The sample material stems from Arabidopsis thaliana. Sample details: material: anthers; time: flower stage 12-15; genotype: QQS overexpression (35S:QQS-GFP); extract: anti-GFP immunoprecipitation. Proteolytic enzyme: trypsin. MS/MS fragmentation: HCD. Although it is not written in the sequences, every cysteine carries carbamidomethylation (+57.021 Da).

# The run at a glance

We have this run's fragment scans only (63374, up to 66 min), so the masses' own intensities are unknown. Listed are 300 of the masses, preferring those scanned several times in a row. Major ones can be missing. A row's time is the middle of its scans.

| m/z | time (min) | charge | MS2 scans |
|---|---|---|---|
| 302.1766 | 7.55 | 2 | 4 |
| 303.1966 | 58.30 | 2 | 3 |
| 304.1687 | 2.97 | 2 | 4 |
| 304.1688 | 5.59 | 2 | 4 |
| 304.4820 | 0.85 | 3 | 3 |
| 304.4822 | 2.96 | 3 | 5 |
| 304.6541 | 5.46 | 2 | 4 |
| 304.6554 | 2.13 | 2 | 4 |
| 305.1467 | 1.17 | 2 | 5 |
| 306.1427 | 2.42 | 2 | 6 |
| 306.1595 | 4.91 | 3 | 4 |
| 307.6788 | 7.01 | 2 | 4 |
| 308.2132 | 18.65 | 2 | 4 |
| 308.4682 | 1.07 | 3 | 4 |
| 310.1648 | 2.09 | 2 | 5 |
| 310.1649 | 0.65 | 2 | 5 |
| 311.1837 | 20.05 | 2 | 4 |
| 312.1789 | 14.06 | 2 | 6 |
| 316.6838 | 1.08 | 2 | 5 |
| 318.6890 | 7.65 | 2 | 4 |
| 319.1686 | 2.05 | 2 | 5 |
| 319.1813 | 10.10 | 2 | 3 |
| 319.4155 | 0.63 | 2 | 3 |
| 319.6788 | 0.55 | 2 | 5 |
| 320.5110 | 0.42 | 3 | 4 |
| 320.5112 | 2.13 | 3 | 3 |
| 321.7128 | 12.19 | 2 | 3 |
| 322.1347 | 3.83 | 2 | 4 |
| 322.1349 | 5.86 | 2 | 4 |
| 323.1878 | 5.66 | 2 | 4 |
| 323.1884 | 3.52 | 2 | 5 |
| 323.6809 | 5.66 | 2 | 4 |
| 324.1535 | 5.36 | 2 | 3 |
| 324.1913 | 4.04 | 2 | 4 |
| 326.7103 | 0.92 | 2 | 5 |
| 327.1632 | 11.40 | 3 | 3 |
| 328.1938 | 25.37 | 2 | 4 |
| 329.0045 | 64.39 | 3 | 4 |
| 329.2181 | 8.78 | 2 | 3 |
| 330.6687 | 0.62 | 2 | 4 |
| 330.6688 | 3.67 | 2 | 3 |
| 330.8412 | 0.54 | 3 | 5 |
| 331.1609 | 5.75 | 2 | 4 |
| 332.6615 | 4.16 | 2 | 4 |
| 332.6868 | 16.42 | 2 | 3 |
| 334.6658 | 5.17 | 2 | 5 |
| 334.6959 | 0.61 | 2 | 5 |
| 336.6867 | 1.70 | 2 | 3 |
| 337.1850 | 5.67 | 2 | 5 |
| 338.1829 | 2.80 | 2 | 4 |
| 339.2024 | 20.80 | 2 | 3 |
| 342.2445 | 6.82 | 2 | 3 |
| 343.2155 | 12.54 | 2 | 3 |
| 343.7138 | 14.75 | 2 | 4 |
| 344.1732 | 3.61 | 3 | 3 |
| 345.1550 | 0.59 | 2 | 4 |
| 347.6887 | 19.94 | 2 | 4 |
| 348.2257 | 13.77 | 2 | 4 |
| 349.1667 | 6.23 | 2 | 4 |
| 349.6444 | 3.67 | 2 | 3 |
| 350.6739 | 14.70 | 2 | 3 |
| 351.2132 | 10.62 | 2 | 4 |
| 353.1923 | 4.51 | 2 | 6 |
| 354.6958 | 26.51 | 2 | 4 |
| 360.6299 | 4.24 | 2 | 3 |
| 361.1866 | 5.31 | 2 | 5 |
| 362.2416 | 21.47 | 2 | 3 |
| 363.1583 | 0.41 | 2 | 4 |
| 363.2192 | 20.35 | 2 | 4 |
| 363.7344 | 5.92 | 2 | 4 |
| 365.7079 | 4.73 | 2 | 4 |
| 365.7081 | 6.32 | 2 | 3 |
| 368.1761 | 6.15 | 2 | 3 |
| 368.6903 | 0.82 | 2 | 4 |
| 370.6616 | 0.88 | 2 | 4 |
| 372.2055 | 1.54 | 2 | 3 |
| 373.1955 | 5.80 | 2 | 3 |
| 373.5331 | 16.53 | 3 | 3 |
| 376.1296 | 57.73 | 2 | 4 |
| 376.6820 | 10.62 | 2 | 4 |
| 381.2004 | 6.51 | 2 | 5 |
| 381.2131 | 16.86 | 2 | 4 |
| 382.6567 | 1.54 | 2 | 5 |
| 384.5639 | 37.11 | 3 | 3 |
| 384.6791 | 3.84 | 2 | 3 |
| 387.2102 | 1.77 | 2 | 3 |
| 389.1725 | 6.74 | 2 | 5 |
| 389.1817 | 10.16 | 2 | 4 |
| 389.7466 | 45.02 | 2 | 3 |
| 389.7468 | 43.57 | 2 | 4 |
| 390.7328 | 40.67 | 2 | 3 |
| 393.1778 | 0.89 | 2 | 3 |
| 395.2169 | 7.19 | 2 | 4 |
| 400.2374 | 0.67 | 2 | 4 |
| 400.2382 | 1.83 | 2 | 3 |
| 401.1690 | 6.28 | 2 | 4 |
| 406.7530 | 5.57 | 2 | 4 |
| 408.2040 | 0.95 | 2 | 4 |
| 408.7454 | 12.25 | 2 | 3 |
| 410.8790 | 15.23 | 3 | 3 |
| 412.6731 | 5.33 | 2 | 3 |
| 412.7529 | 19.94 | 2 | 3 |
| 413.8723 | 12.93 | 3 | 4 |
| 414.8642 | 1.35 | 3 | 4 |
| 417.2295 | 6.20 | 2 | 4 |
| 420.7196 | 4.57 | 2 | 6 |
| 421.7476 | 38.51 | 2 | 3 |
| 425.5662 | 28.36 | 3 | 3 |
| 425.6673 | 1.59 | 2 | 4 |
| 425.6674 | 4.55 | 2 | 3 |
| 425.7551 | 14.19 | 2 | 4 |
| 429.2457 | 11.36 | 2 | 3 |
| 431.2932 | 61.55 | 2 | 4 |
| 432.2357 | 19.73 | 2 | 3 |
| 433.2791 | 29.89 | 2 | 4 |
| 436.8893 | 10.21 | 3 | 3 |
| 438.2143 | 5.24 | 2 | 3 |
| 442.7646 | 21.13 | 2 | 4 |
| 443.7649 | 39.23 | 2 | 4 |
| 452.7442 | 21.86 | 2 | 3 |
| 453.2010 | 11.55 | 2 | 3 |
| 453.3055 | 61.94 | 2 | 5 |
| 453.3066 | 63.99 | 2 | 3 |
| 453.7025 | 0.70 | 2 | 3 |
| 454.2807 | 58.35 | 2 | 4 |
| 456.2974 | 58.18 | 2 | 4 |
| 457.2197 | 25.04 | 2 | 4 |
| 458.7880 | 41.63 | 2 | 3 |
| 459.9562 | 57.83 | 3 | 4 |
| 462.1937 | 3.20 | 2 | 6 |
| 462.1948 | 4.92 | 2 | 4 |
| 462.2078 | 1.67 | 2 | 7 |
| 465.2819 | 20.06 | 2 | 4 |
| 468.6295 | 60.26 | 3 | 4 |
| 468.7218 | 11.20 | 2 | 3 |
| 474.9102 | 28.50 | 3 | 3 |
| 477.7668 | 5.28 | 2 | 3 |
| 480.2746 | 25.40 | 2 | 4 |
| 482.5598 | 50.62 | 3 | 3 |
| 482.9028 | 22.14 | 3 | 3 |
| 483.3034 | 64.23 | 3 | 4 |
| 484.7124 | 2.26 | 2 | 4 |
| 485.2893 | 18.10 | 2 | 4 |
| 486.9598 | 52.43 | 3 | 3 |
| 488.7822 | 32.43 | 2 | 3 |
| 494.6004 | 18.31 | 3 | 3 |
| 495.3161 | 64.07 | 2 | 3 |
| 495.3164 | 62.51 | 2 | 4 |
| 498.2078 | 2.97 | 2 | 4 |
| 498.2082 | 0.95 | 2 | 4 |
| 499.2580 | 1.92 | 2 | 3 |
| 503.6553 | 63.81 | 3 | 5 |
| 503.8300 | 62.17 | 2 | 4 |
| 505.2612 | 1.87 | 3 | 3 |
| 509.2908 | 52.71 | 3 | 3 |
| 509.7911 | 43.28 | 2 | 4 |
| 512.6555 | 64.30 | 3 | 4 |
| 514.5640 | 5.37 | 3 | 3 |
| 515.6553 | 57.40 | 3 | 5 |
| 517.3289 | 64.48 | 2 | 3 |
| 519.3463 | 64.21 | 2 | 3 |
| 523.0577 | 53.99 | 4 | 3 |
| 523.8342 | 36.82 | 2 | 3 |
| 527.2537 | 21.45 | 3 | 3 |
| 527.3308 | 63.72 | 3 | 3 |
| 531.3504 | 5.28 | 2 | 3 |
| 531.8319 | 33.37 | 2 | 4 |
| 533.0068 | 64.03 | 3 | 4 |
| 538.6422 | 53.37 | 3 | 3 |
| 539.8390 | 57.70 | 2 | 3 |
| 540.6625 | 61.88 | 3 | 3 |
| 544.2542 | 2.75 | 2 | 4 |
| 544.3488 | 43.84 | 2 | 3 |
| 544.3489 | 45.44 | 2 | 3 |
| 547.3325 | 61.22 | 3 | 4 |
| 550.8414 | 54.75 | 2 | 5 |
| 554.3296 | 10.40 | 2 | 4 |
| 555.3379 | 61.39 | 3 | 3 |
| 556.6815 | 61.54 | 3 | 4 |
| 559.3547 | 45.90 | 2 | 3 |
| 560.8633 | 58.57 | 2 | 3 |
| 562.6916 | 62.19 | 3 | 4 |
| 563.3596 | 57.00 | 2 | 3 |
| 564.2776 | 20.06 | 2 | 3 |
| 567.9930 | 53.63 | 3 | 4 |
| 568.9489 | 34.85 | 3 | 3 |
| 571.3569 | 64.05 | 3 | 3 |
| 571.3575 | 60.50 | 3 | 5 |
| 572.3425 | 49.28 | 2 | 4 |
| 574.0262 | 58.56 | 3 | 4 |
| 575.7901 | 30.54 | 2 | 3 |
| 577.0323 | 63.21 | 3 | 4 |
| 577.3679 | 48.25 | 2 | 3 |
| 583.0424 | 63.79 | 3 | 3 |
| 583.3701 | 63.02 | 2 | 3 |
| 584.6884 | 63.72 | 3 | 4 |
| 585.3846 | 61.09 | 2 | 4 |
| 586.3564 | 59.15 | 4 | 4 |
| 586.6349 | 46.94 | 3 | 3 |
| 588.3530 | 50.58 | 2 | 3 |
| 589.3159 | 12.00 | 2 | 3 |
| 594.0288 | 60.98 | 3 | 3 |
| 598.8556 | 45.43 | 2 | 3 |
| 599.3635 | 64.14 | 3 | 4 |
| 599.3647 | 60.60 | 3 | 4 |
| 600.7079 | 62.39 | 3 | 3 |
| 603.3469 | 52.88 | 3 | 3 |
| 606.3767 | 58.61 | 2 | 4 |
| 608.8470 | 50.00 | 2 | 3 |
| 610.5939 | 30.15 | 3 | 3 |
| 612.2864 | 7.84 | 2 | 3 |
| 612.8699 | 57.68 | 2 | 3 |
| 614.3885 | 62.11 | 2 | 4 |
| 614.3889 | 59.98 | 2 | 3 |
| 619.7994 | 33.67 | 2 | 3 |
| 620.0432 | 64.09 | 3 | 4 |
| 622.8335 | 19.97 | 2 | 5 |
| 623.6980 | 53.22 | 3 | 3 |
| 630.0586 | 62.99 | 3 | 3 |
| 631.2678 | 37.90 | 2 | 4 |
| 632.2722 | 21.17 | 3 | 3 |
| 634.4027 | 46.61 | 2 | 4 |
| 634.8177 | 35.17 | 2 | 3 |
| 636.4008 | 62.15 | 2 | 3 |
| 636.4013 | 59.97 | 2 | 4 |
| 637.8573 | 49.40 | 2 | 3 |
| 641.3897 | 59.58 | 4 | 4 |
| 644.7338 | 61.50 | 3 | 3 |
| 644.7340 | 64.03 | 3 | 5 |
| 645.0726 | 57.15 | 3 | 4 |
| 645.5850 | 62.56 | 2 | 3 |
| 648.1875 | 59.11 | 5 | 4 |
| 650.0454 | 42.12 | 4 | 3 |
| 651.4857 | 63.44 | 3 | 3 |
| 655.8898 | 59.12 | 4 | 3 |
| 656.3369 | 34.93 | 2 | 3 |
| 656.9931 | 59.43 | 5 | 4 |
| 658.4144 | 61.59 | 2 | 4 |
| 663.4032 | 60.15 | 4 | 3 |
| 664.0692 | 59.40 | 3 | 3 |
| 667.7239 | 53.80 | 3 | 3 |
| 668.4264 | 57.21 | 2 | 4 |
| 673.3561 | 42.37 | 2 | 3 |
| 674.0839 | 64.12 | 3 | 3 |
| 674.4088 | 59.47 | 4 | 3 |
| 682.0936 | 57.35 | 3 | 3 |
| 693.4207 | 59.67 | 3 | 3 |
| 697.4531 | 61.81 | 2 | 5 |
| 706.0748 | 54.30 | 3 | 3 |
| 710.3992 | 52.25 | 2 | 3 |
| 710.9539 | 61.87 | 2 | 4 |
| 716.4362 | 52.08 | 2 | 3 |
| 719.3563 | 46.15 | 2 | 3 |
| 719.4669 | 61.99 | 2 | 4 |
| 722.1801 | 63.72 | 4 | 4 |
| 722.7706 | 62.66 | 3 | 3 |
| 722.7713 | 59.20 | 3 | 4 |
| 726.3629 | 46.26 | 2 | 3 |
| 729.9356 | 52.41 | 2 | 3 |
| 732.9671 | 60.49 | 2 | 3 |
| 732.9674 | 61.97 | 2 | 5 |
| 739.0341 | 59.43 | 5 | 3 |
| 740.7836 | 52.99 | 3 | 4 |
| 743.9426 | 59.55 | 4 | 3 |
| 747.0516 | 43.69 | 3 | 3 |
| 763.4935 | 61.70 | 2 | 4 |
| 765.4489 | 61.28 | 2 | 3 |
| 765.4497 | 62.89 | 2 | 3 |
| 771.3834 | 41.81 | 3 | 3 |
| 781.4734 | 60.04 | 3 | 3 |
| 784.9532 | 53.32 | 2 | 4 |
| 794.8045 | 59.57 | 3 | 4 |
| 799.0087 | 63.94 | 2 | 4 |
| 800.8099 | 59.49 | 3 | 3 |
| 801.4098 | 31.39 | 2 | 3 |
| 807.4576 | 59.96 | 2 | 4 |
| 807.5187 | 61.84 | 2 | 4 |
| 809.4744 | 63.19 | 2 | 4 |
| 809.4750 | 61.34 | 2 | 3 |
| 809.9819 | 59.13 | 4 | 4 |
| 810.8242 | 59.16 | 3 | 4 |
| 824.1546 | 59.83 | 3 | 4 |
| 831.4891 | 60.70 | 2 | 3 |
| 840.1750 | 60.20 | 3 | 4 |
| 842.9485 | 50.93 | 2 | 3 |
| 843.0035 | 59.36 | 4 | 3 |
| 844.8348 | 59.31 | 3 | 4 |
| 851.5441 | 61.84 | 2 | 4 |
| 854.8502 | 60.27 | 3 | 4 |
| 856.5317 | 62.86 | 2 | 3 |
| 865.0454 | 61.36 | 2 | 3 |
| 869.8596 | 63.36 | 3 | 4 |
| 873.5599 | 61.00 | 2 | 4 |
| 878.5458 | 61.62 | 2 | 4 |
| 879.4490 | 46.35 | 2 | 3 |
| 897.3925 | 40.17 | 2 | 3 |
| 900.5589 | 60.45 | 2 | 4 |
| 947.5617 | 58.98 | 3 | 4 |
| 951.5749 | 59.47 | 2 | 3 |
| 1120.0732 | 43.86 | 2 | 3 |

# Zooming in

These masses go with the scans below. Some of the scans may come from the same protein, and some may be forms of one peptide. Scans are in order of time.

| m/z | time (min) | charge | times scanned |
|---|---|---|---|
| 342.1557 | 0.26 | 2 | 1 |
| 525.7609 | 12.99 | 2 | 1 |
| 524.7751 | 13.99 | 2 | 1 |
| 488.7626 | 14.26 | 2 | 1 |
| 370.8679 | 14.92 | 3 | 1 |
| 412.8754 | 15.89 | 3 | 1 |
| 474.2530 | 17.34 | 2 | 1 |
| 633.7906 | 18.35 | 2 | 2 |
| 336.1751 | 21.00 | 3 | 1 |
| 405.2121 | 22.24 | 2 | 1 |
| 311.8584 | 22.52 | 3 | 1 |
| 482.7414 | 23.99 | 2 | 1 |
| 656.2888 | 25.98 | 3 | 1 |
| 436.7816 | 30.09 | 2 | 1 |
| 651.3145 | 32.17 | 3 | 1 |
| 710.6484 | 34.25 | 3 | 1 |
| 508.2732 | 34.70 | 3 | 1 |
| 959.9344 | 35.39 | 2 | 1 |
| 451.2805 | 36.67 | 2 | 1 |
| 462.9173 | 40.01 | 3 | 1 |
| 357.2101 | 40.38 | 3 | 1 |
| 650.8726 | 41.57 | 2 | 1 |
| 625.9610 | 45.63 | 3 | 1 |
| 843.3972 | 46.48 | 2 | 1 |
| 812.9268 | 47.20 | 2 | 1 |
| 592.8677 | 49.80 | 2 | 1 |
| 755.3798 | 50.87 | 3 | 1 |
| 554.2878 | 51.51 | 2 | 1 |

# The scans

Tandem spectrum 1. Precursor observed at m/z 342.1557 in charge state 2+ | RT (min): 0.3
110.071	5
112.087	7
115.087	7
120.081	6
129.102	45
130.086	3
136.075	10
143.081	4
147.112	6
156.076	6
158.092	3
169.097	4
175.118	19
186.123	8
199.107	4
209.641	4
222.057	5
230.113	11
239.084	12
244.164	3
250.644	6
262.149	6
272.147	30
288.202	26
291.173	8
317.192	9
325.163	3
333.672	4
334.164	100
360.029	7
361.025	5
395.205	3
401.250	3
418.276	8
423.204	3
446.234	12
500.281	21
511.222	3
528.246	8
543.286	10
Peak annotations: none
Rank 1: no confident match

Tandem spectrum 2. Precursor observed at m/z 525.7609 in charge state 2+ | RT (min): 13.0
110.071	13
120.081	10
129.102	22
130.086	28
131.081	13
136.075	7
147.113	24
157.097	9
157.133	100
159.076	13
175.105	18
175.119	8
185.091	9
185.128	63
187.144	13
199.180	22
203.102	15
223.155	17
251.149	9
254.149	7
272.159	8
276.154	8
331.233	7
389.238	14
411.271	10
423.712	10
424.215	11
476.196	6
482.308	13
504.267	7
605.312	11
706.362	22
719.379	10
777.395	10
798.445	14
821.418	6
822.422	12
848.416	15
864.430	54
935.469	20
Peak annotations: 130.086 (y(1)-NH3) | 147.113 (y(1)) | 129.102 (y(1)-H2O) | 175.105 (a(2)) | 203.102 (b(2)) | 848.416 (y(7)) | 719.379 (y(6)) | 185.091 (b(2)-H2O) | 331.233 (y(3))
Rank 1: TTEECVALK (prob. 0.99)
Source protein: FAD-dependent oxidoreductase domain-containing protein 1 (MJE7.7, Q9LV69)

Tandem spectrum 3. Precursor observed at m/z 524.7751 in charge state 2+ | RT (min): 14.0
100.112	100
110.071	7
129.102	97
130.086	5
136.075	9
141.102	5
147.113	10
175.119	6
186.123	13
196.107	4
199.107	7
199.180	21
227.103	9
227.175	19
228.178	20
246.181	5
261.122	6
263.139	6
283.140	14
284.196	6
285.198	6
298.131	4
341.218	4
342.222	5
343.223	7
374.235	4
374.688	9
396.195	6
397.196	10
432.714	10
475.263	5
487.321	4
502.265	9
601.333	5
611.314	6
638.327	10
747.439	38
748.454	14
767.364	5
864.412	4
Peak annotations: 432.714 (y(8) 2+) | 638.327 (y(6)) | 136.075 (imm(Y)) | 175.119 (y(1)) | 475.263 (y(5)) | 767.364 (y(7))
Rank 1: LAPEYAATGR (prob. 0.90)
Source protein: Receptor-like kinase TMK4 (TMK4, Q9LK43)

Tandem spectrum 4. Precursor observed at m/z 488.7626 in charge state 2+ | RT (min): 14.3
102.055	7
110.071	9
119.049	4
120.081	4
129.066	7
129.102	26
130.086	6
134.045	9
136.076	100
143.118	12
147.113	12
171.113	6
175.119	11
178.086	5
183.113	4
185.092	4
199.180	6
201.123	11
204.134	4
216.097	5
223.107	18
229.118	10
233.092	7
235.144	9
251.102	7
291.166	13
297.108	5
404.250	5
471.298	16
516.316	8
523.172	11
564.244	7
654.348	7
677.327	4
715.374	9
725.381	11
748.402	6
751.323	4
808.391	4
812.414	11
Peak annotations: 129.102 (y(1)-H2O) | 147.113 (y(1)) | 201.123 (a(2)) | 229.118 (b(2)) | 516.316 (y(5)) | 130.086 (y(1)-NH3) | 748.402 (y(7))
Rank 1: LDTMAAQVK (prob. 0.90)
Source protein: Succinate dehydrogenase subunit 6, mitochondrial (SDH6, Q941A6)

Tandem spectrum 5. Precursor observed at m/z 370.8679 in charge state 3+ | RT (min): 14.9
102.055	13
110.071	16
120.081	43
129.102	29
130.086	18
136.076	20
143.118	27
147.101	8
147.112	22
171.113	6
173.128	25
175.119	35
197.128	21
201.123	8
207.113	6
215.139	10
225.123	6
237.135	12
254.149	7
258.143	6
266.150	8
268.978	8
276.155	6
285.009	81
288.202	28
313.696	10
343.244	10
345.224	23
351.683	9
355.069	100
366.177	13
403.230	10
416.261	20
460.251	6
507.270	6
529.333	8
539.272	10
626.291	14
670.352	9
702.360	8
Peak annotations: 175.119 (y(1)) | 288.202 (y(2)) | 345.224 (y(3)) | 416.261 (y(4)) | 110.071 (imm(H)) | 102.055 (imm(E)) | 366.177 (b(3)) | 237.135 (b(2))
Rank 1: VHELSEAGLR (prob. 0.99)
Source protein: FAD-dependent oxidoreductase domain-containing protein 1 (MJE7.7, Q9LV69)

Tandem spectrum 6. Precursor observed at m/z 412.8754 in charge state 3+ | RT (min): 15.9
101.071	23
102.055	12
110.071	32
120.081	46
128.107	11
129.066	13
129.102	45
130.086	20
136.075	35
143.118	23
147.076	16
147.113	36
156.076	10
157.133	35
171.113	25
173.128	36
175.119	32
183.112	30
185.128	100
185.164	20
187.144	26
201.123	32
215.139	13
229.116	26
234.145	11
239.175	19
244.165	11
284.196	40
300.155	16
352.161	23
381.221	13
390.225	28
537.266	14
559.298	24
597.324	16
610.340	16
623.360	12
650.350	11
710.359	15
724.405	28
Peak annotations: 110.071 (imm(H)) | 175.119 (y(1)) | 559.298 (y(4)) | 101.071 (imm(Q)) | 352.161 (b(3))
Rank 1: HVDPTQPTWR (prob. 0.90)
Source protein: Beta-glucosidase 26, peroxisomal (BGLU26, O64883)

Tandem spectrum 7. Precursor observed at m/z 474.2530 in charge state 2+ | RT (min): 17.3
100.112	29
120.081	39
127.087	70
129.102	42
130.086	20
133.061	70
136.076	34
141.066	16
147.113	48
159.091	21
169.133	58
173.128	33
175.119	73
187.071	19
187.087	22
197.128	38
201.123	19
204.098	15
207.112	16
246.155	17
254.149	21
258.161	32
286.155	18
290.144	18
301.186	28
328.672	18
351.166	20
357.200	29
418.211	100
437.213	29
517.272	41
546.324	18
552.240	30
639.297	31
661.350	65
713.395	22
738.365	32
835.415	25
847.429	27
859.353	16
Peak annotations: 175.119 (y(1)) | 517.272 (y(5)) | 120.081 (imm(F)) | 357.200 (y(7) 2+) | 713.395 (y(7)) | 290.144 (y(2)) | 207.112 (a(2))
Rank 1: FSPVVAGDR (prob. 0.90)
Source protein: Transducin family protein / WD-40 repeat family protein (At3g33530, F4JCM7)

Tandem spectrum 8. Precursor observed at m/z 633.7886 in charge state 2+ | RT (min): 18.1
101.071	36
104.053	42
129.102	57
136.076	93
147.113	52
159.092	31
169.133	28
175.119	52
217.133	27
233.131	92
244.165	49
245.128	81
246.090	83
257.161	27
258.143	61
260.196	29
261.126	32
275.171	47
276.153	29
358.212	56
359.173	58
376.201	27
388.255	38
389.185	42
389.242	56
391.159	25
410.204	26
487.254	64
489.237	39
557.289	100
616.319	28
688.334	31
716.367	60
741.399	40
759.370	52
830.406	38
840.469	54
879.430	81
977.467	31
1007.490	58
Peak annotations: 557.289 (y(5)) | 136.076 (imm(Y)) | 129.102 (y(1)-H2O) | 759.370 (y(7)) | 147.113 (y(1)) | 244.165 (y(2)) | 104.053 (imm(M)) | 830.406 (y(8)) | 688.334 (y(6))
Rank 1: EGSYAAMPDTPK (prob. 0.99)
Source protein: SWR1-complex protein 4 (SWC4, Q8VZL6)

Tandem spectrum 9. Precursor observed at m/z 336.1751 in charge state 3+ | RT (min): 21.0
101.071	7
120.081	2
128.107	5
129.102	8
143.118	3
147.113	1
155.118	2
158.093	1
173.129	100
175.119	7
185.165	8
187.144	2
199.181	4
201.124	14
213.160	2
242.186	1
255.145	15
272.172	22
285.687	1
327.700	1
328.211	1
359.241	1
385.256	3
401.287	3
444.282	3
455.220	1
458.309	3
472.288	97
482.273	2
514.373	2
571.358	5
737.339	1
Peak annotations: 175.119 (y(1)) | 143.118 (a(2)) | 120.081 (imm(F)) | 242.186 (a(3)) | 158.093 (y(1)-NH3) | 737.339 (y(5))
Rank 1: GLVDYFHR (prob. 0.65) / SSSSSSVLPR (prob. 0.20)
Source protein: At2g35280-like TPR domain-containing protein (At1g74875, A0A654EQL9), if the peptide is right

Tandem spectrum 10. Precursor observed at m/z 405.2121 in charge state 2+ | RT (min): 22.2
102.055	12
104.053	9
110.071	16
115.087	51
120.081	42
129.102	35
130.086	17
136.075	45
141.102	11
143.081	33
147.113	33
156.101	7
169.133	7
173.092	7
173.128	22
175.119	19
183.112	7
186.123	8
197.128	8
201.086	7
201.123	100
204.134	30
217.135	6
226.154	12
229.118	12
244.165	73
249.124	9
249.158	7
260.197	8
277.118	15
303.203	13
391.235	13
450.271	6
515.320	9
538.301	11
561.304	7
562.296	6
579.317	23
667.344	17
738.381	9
Peak annotations: 244.165 (y(2)) | 115.087 (a(2)) | 120.081 (imm(F)) | 129.102 (y(1)-H2O) | 147.113 (y(1)) | 143.081 (b(2)) | 667.344 (y(5)) | 130.086 (y(1)-NH3) | 391.235 (y(3)) | 102.055 (imm(E)) | 226.154 (y(2)-H2O) | 538.301 (y(4)) | 738.381 (y(6))
Rank 1: AAEFFPK (prob. 0.99)
Source protein: FAD-dependent oxidoreductase domain-containing protein 1 (MJE7.7, Q9LV69)

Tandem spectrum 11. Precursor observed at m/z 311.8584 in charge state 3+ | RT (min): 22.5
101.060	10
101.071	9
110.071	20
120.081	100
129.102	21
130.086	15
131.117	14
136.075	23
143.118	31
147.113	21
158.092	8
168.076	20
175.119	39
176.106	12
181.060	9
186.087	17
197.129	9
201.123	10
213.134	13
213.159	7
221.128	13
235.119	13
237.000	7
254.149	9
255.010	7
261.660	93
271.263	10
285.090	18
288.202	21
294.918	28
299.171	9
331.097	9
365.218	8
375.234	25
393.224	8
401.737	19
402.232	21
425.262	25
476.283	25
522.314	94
Peak annotations: 522.314 (y(4)) | 261.660 (y(4) 2+) | 175.119 (y(1)) | 425.262 (y(3)) | 402.232 (y(7)-NH3 2+) | 288.202 (y(2)) | 110.071 (imm(H)) | 213.134 (y(3) 2+) | 299.171 (b(3)) | 101.071 (imm(Q)) | 158.092 (y(1)-NH3)
Rank 1: IQGIPHLR (prob. 0.98)
Source protein: Large ribosomal subunit protein eL34y (RPL34B, Q9FE65) (or a close relative)

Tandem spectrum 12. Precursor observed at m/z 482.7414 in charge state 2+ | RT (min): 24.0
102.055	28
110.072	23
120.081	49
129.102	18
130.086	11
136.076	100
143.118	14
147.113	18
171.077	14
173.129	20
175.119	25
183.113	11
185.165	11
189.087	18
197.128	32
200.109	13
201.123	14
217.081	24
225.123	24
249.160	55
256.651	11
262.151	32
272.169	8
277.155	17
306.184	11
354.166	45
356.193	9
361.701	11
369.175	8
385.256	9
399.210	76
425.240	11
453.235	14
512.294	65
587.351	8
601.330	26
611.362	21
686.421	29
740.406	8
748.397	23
Peak annotations: 120.081 (imm(F)) | 102.055 (imm(E)) | 601.330 (y(5)) | 175.119 (y(1)) | 217.081 (b(2)) | 748.397 (y(6)) | 189.087 (a(2)) | 385.256 (y(3)) | 272.169 (y(2))
Rank 1: TDFSELPR (prob. 0.99)
Source protein: Transducin family protein / WD-40 repeat family protein (At3g33530, F4JCM7)

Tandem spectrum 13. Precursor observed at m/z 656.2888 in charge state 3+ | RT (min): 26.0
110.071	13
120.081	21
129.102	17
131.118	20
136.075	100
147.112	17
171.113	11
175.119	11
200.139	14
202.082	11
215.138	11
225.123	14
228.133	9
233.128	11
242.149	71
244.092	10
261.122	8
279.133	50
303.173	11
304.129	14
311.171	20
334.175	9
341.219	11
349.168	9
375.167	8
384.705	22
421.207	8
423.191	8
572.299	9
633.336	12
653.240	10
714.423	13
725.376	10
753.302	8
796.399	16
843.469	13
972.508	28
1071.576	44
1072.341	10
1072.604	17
Peak annotations: 136.075 (imm(Y)) | 129.102 (y(1)-H2O) | 147.112 (y(1)) | 796.399 (b(7)) | 110.071 (imm(H)) | 633.336 (PIEHGV internal) | 233.128 (a(2)) | 653.240 (y(5)) | 349.168 (b(6) 2+) | 261.122 (b(2)) | 423.191 (y(3))
Rank 1: YPIEHGVVSNW[Dioxidation]DDM[Oxidation]EK (prob. 0.35)
Source protein: Actin-2 (ACT2, Q96292) (or a close relative), if the peptide is right

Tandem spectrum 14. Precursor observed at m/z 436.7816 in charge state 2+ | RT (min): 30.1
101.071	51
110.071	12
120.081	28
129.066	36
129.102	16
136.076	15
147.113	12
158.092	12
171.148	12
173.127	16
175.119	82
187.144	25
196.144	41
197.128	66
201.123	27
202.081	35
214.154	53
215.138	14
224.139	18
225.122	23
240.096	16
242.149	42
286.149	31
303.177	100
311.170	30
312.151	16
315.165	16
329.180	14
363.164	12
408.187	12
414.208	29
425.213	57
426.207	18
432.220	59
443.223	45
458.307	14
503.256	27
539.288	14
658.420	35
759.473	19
Peak annotations: 175.119 (y(1)) | 197.128 (b(2)-H2O) | 658.420 (y(6)) | 187.144 (a(2)) | 759.473 (y(7)) | 458.307 (y(4)) | 215.138 (b(2)) | 158.092 (y(1)-NH3)
Rank 1: ITSLAVLR (prob. 0.98)
Source protein: N-terminal acetyltransferase A complex catalytic subunit NAA10 (NAA10, Q9FKI4)

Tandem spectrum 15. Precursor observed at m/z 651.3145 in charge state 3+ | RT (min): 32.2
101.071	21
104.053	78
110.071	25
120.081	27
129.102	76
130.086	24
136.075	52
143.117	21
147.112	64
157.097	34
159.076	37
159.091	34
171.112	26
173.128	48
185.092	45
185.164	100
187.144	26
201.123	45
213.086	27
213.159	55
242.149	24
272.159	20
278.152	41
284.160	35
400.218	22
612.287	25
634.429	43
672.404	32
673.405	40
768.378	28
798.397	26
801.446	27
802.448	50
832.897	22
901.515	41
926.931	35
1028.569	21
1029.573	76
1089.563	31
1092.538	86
Peak annotations: 104.053 (imm(M)) | 129.102 (a(2)) | 147.112 (y(1)) | 136.075 (imm(Y)) | 278.152 (y(2)) | 926.931 (y(17) 2+) | 157.097 (b(2)) | 768.378 (y(14) 2+) | 110.071 (imm(H)) | 612.287 (y(10) 2+) | 242.149 (AGI internal) | 130.086 (y(1)-NH3) | 832.897 (y(15) 2+)
Rank 1: VGMEAAGIHETTYNSIMK (prob. 0.90)
Source protein: Actin-2 (ACT2, Q96292) (or a close relative)

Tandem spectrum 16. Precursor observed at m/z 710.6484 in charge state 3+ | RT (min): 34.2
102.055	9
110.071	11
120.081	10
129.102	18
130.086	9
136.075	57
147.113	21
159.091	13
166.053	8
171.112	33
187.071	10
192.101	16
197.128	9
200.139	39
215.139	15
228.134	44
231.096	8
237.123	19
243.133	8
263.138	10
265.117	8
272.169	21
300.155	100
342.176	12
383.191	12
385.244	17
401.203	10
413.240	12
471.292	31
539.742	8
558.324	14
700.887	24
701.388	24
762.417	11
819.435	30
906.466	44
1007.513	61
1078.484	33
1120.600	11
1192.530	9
Peak annotations: 136.075 (imm(Y)) | 147.113 (y(1)) | 237.123 (a(2)) | 129.102 (y(1)-H2O) | 159.091 (imm(W)) | 110.071 (imm(H)) | 102.055 (imm(E)) | 130.086 (y(1)-NH3) | 265.117 (b(2))
Rank 1: YTDEEYENHLTDSVWTK (prob. 0.60)
Source protein: SWR1-complex protein 4 (SWC4, Q8VZL6), if the peptide is right

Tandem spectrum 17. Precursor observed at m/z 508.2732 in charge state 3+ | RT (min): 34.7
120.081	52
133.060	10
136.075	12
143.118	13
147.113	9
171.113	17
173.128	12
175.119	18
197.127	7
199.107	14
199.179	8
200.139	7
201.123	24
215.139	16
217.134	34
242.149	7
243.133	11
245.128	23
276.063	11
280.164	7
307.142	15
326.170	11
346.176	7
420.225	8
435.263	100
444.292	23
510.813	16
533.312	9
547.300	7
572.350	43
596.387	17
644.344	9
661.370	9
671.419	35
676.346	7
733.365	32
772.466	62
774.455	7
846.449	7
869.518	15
Peak annotations: 175.119 (y(1)) | 596.387 (y(5)) | 510.813 (y(9) 2+) | 276.063 (b(2))
Rank 1: DCNIPLDVPVKPR (prob. 0.90)
Source protein: FAD-dependent oxidoreductase domain-containing protein 1 (MJE7.7, Q9LV69)
Likely co-fragmented peptide: FPTVQGIVR, charge 2, m/z 508.80; its peaks: 245.128 (b(2)) | 346.176 (b(3)) | 444.292 (y(4)) | 572.350 (y(5)) | 671.419 (y(6)) | 772.466 (y(7)) | 869.518 (y(8))

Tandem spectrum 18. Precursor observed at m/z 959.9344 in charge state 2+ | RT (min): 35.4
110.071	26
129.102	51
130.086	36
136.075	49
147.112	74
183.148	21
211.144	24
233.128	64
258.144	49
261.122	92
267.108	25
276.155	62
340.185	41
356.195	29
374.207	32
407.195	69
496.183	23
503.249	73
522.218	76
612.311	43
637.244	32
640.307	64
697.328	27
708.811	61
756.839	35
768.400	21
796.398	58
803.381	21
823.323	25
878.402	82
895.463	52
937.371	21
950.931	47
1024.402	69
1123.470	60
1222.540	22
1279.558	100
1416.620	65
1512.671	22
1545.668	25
Peak annotations: 1279.558 (y(11)) | 261.122 (b(2)) | 878.402 (y(15) 2+) | 522.218 (y(4)) | 147.112 (y(1)) | 503.249 (b(4)) | 407.195 (y(3)) | 1024.402 (y(8)) | 1416.620 (y(12)) | 640.307 (b(5)) | 233.128 (a(2)) | 276.155 (y(2)) | 708.811 (y(12) 2+) | 1123.470 (y(9)) | 796.398 (b(7)) | 895.463 (b(8)) | 129.102 (y(1)-H2O) | 136.075 (imm(Y)) | 258.144 (y(2)-H2O) | 950.931 (parent-H2O 2+) | 612.311 (a(5)) | 340.185 (PIE internal) | 130.086 (y(1)-NH3) | 756.839 (b(13) 2+) | 637.244 (y(5)) | 374.207 (b(3)) | 356.195 (b(3)-H2O) | 697.328 (b(6)) | 110.071 (imm(H)) | 823.323 (y(6)) | 267.108 (EH internal) | 1545.668 (y(13)) | 211.144 (PI internal) | 1222.540 (y(10)) | 1512.671 (b(13)) | 768.400 (a(7)) | 183.148 (PI-CO internal) | 937.371 (y(7))
Rank 1: YPIEHGVVSNWDDMEK (prob. 0.99)
Source protein: Actin-2 (ACT2, Q96292) (or a close relative)

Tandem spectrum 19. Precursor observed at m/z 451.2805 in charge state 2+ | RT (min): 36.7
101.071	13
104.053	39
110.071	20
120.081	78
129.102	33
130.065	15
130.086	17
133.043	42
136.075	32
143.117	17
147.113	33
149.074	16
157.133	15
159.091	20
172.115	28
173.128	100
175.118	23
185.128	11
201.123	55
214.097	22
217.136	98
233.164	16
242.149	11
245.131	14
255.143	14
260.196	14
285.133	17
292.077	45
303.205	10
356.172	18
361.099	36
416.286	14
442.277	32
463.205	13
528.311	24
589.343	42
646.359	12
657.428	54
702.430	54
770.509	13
Peak annotations: 217.136 (a(2)) | 657.428 (y(6)) | 104.053 (imm(M)) | 147.113 (y(1)) | 129.102 (y(1)-H2O) | 442.277 (parent-H2O 2+) | 130.086 (y(1)-NH3) | 416.286 (y(4)) | 245.131 (b(2)) | 770.509 (y(7)) | 101.071 (imm(Q)) | 303.205 (y(3))
Rank 1: MILQLGVK (prob. 0.99)
Source protein: Transducin family protein / WD-40 repeat family protein (At3g33530, F4JCM7)

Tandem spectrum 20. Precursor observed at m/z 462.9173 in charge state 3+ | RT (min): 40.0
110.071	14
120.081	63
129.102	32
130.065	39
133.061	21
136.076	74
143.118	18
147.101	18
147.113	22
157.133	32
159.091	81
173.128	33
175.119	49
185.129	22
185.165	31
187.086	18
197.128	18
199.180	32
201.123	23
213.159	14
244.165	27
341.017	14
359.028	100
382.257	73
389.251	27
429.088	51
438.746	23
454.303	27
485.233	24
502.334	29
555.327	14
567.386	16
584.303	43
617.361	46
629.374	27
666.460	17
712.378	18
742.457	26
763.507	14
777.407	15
Peak annotations: 159.091 (imm(W)) | 175.119 (y(1)) | 617.361 (y(5)) | 584.303 (b(6)) | 502.334 (y(4)) | 389.251 (y(3)) | 485.233 (b(5))
Rank 1: KPGSDVWDLTLR (prob. 0.99)
Source protein: FAD-dependent oxidoreductase domain-containing protein 1 (MJE7.7, Q9LV69)

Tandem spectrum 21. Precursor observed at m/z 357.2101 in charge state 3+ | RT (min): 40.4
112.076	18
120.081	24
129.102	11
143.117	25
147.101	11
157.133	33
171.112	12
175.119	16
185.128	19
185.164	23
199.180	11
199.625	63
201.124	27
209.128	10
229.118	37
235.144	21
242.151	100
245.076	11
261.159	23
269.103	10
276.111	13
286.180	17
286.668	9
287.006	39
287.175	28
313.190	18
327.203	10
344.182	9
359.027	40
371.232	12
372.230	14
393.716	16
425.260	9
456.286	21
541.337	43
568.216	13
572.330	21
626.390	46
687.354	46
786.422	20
Peak annotations: 687.354 (y(5)) | 143.117 (a(2)) | 120.081 (imm(F)) | 572.330 (y(4)) | 786.422 (y(6)) | 175.119 (y(1)) | 393.716 (y(6) 2+) | 171.112 (b(2)) | 425.260 (y(3)) | 344.182 (y(5) 2+) | 286.668 (y(4) 2+)
Rank 1: VALVDFHLR (prob. 0.99)
Source protein: Transducin family protein / WD-40 repeat family protein (At3g33530, F4JCM7)

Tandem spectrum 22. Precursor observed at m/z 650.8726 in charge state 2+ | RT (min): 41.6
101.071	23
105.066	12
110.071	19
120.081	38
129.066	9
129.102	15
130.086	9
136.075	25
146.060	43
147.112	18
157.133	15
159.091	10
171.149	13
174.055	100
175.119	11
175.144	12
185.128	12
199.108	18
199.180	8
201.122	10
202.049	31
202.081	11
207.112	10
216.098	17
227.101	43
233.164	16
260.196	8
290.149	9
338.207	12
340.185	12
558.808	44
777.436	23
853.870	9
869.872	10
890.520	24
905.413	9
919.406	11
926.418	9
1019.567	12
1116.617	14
Peak annotations: 558.808 (y(10) 2+) | 890.520 (y(8)) | 777.436 (y(7)) | 147.112 (y(1)) | 157.133 (a(2)) | 129.102 (y(1)-H2O) | 1116.617 (y(10)) | 185.128 (b(2)) | 340.185 (PEI internal) | 1019.567 (y(9)) | 130.086 (y(1)-NH3) | 260.196 (y(2))
Rank 1: IAPEISTLSELK (prob. 0.99)
Source protein: Receptor-like kinase TMK4 (TMK4, Q9LK43)

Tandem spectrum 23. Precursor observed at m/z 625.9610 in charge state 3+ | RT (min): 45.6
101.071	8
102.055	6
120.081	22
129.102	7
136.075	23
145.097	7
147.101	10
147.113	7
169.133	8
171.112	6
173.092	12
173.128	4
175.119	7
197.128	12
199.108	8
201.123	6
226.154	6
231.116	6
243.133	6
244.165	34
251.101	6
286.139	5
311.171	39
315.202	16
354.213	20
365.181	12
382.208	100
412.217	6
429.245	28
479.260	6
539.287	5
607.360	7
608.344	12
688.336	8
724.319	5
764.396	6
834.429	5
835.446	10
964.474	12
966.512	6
Peak annotations: 429.245 (b(4)-H2O) | 136.075 (imm(Y)) | 120.081 (imm(F)) | 101.071 (imm(Q)) | 147.113 (y(1)) | 129.102 (y(1)-H2O) | 102.055 (imm(E)) | 201.123 (b(2)) | 724.319 (y(6)) | 173.128 (a(2))
Rank 1: LSFVAVDYEQEMETSK (prob. 0.60)
Source protein: Actin-2 (ACT2, Q96292) (or a close relative), if the peptide is right

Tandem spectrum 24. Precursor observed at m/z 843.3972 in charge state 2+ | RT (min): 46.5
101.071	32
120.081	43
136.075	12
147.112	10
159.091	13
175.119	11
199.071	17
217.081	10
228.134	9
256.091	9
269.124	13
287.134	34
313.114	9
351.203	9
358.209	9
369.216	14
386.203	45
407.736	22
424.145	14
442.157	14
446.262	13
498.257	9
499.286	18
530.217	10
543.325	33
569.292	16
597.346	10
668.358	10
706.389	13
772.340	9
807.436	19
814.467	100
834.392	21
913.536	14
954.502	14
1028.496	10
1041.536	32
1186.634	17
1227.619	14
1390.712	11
Peak annotations: 120.081 (imm(F)) | 543.325 (y(5)) | 101.071 (a(1)) | 1041.536 (y(9)) | 834.392 (parent-H2O 2+) | 807.436 (y(7)) | 369.216 (PTGL internal) | 442.157 (b(5)-NH3) | 954.502 (y(8)) | 1227.619 (y(10)) | 159.091 (imm(W)) | 706.389 (y(6)) | 136.075 (imm(Y)) | 175.119 (y(1)) | 313.114 (b(4)-NH3)
Rank 1: QGGSEWSFTYPTGLR (prob. 0.99)
Source protein: Beta-glucosidase 26, peroxisomal (BGLU26, O64883)

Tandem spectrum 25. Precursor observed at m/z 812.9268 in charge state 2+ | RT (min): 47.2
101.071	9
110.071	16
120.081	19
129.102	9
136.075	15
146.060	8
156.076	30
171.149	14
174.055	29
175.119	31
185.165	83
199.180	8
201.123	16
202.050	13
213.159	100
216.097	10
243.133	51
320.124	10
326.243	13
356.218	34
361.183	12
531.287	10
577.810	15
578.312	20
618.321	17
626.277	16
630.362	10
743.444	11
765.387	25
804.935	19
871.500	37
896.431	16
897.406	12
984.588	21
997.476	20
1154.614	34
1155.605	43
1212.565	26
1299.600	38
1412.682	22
Peak annotations: 213.159 (b(2)) | 185.165 (a(2)) | 1299.600 (y(13)) | 175.119 (y(1)) | 1212.565 (y(12)) | 765.387 (y(7)) | 1412.682 (y(14)) | 997.476 (y(9)) | 120.081 (imm(F)) | 618.321 (y(6)) | 201.123 (LS internal) | 896.431 (y(8)) | 326.243 (b(3)) | 361.183 (y(3)) | 216.097 (GGT internal) | 531.287 (y(5))
Rank 1: IVLSGGTTMFSGIADR (prob. 0.90)
Source protein: Actin-2 (ACT2, Q96292) (or a close relative)

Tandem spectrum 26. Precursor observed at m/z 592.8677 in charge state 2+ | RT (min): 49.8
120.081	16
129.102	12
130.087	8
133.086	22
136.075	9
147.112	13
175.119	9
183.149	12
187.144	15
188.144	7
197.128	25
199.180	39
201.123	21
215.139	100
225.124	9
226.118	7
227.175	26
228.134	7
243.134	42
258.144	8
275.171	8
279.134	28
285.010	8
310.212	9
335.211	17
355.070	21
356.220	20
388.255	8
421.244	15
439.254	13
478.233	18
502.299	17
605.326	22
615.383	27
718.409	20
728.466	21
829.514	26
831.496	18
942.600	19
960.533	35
Peak annotations: 215.139 (a(2)) | 243.134 (b(2)) | 199.180 (IL-CO internal) | 615.383 (y(5)) | 227.175 (IL internal) | 829.514 (y(7)) | 728.466 (y(6)) | 356.220 (b(3)) | 942.600 (y(8)) | 502.299 (y(4)) | 147.112 (y(1)) | 439.254 (b(4)-H2O) | 129.102 (y(1)-H2O) | 225.124 (b(2)-H2O) | 388.255 (y(3)) | 275.171 (y(2)) | 130.087 (y(1)-NH3) | 258.144 (y(2)-NH3) | 228.134 (LN internal)
Rank 1: EILTLLNLQK (prob. 0.99)
Source protein: SWR1-complex protein 4 (SWC4, Q8VZL6)

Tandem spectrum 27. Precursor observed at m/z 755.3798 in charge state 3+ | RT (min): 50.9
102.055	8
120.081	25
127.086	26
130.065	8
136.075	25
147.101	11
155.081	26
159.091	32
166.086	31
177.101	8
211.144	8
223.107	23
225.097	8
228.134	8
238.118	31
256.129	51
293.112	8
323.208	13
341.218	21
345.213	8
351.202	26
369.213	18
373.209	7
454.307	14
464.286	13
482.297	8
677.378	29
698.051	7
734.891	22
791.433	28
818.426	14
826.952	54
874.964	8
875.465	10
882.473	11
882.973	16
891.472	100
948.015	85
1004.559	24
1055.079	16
Peak annotations: 166.086 (y(1)) | 120.081 (imm(F)) | 136.075 (imm(Y)) | 223.107 (y(2)) | 875.465 (b(18) 2+) | 102.055 (imm(E)) | 345.213 (a(4)) | 373.209 (b(4))
Rank 1: TTGIVLDSGDGVSHTVPIYEGF (prob. 0.60)
Source protein: Actin-2 (ACT2, Q96292) (or a close relative), if the peptide is right

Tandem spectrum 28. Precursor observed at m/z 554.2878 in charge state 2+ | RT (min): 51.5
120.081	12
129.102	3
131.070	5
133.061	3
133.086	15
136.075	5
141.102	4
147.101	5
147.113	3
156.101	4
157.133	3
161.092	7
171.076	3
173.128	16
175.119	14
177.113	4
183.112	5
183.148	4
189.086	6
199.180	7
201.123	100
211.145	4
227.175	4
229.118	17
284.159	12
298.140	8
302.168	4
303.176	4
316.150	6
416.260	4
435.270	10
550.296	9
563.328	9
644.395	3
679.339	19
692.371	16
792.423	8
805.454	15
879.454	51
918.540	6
Peak annotations: 201.123 (a(2)) | 879.454 (y(7)) | 679.339 (y(5)) | 229.118 (b(2)) | 175.119 (y(1)) | 120.081 (imm(F)) | 435.270 (y(3)) | 550.296 (y(4)) | 792.423 (y(6)) | 298.140 (b(3)-H2O) | 316.150 (b(3))
Rank 1: DISLEDFIR (prob. 0.99)
Source protein: FAD-dependent oxidoreductase domain-containing protein 1 (MJE7.7, Q9LV69)

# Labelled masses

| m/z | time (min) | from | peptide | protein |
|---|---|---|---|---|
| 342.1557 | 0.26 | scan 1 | unlabelled | - |
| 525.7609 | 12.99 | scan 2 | TTEECVALK | MJE7.7 |
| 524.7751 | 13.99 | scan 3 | LAPEYAATGR | TMK4 |
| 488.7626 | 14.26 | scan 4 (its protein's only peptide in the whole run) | LDTMAAQVK | SDH6 (rests on one peptide) |
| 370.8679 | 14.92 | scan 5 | VHELSEAGLR | MJE7.7 |
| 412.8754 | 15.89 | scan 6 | HVDPTQPTWR | BGLU26 |
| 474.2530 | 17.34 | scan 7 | FSPVVAGDR | Transducin family protein / WD-40 repeat family protein (F4JCM7) |
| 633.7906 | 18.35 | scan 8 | EGSYAAMPDTPK | SWC4 |
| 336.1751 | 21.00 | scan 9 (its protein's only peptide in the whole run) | GLVDYFHR (uncertain) | At2g35280-like TPR domain-containing protein (A0A654EQL9), if the peptide is right (rests on one peptide) |
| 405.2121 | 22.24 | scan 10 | AAEFFPK | MJE7.7 |
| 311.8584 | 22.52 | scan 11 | IQGIPHLR | RPL34B (or a close relative) |
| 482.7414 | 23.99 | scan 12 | TDFSELPR | Transducin family protein / WD-40 repeat family protein (F4JCM7) |
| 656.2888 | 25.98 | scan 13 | YPIEHGVVSNW[Dioxidation]DDM[Oxidation]EK (only a guess) | ACT2 (or a close relative), if the peptide is right |
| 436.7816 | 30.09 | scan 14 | ITSLAVLR | NAA10 |
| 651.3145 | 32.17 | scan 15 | VGMEAAGIHETTYNSIMK | ACT2 (or a close relative) |
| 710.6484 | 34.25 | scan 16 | YTDEEYENHLTDSVWTK (uncertain) | SWC4, if the peptide is right |
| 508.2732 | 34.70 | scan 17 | DCNIPLDVPVKPR | MJE7.7 |
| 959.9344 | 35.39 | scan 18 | YPIEHGVVSNWDDMEK | ACT2 (or a close relative) |
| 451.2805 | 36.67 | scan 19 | MILQLGVK | Transducin family protein / WD-40 repeat family protein (F4JCM7) |
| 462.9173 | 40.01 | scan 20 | KPGSDVWDLTLR | MJE7.7 |
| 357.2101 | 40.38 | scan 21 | VALVDFHLR | Transducin family protein / WD-40 repeat family protein (F4JCM7) |
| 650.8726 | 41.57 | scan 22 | IAPEISTLSELK | TMK4 |
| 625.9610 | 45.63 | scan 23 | LSFVAVDYEQEMETSK (uncertain) | ACT2 (or a close relative), if the peptide is right |
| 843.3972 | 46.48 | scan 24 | QGGSEWSFTYPTGLR | BGLU26 |
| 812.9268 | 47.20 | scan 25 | IVLSGGTTMFSGIADR | ACT2 (or a close relative) |
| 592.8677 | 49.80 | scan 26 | EILTLLNLQK | SWC4 |
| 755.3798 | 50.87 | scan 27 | TTGIVLDSGDGVSHTVPIYEGF (uncertain) | ACT2 (or a close relative), if the peptide is right |
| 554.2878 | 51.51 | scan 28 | DISLEDFIR | MJE7.7 |

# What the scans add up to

- Scans 2, 5, 10, 17, 20 and 28: 6 peptides of FAD-dependent oxidoreductase domain-containing protein 1 (MJE7.7, Q9LV69). These scans cover residues 97-108, 144-152, 155-164, 274-286, 369-375 and 378-386 of its 459 residues.
- Scans 3 and 22: 2 peptides of Receptor-like kinase TMK4 (TMK4, Q9LK43). These scans cover residues 77-88 and 750-759 of its 928 residues.
- Scans 6 and 24: 2 peptides of Beta-glucosidase 26, peroxisomal (BGLU26, O64883). These scans cover residues 336-345 and 365-379 of its 560 residues.
- Scans 7, 12, 19 and 21: 4 peptides of Transducin family protein / WD-40 repeat family protein (At3g33530, F4JCM7). These scans cover residues 106-114, 218-225, 805-813 and 951-958 of its 1376 residues.
- Scans 8 and 26: 2 peptides of SWR1-complex protein 4 (SWC4, Q8VZL6). These scans cover residues 359-368 and 382-393 of its 441 residues. Scan 16 may belong here too.
- Scans 15, 18 and 25: 3 peptides of Actin-2 (ACT2, Q96292). These scans cover residues 71-86, 269-286 and 299-314 of its 377 residues. Each could also come from a close relative. Scans 13, 23 and 27 may belong here too.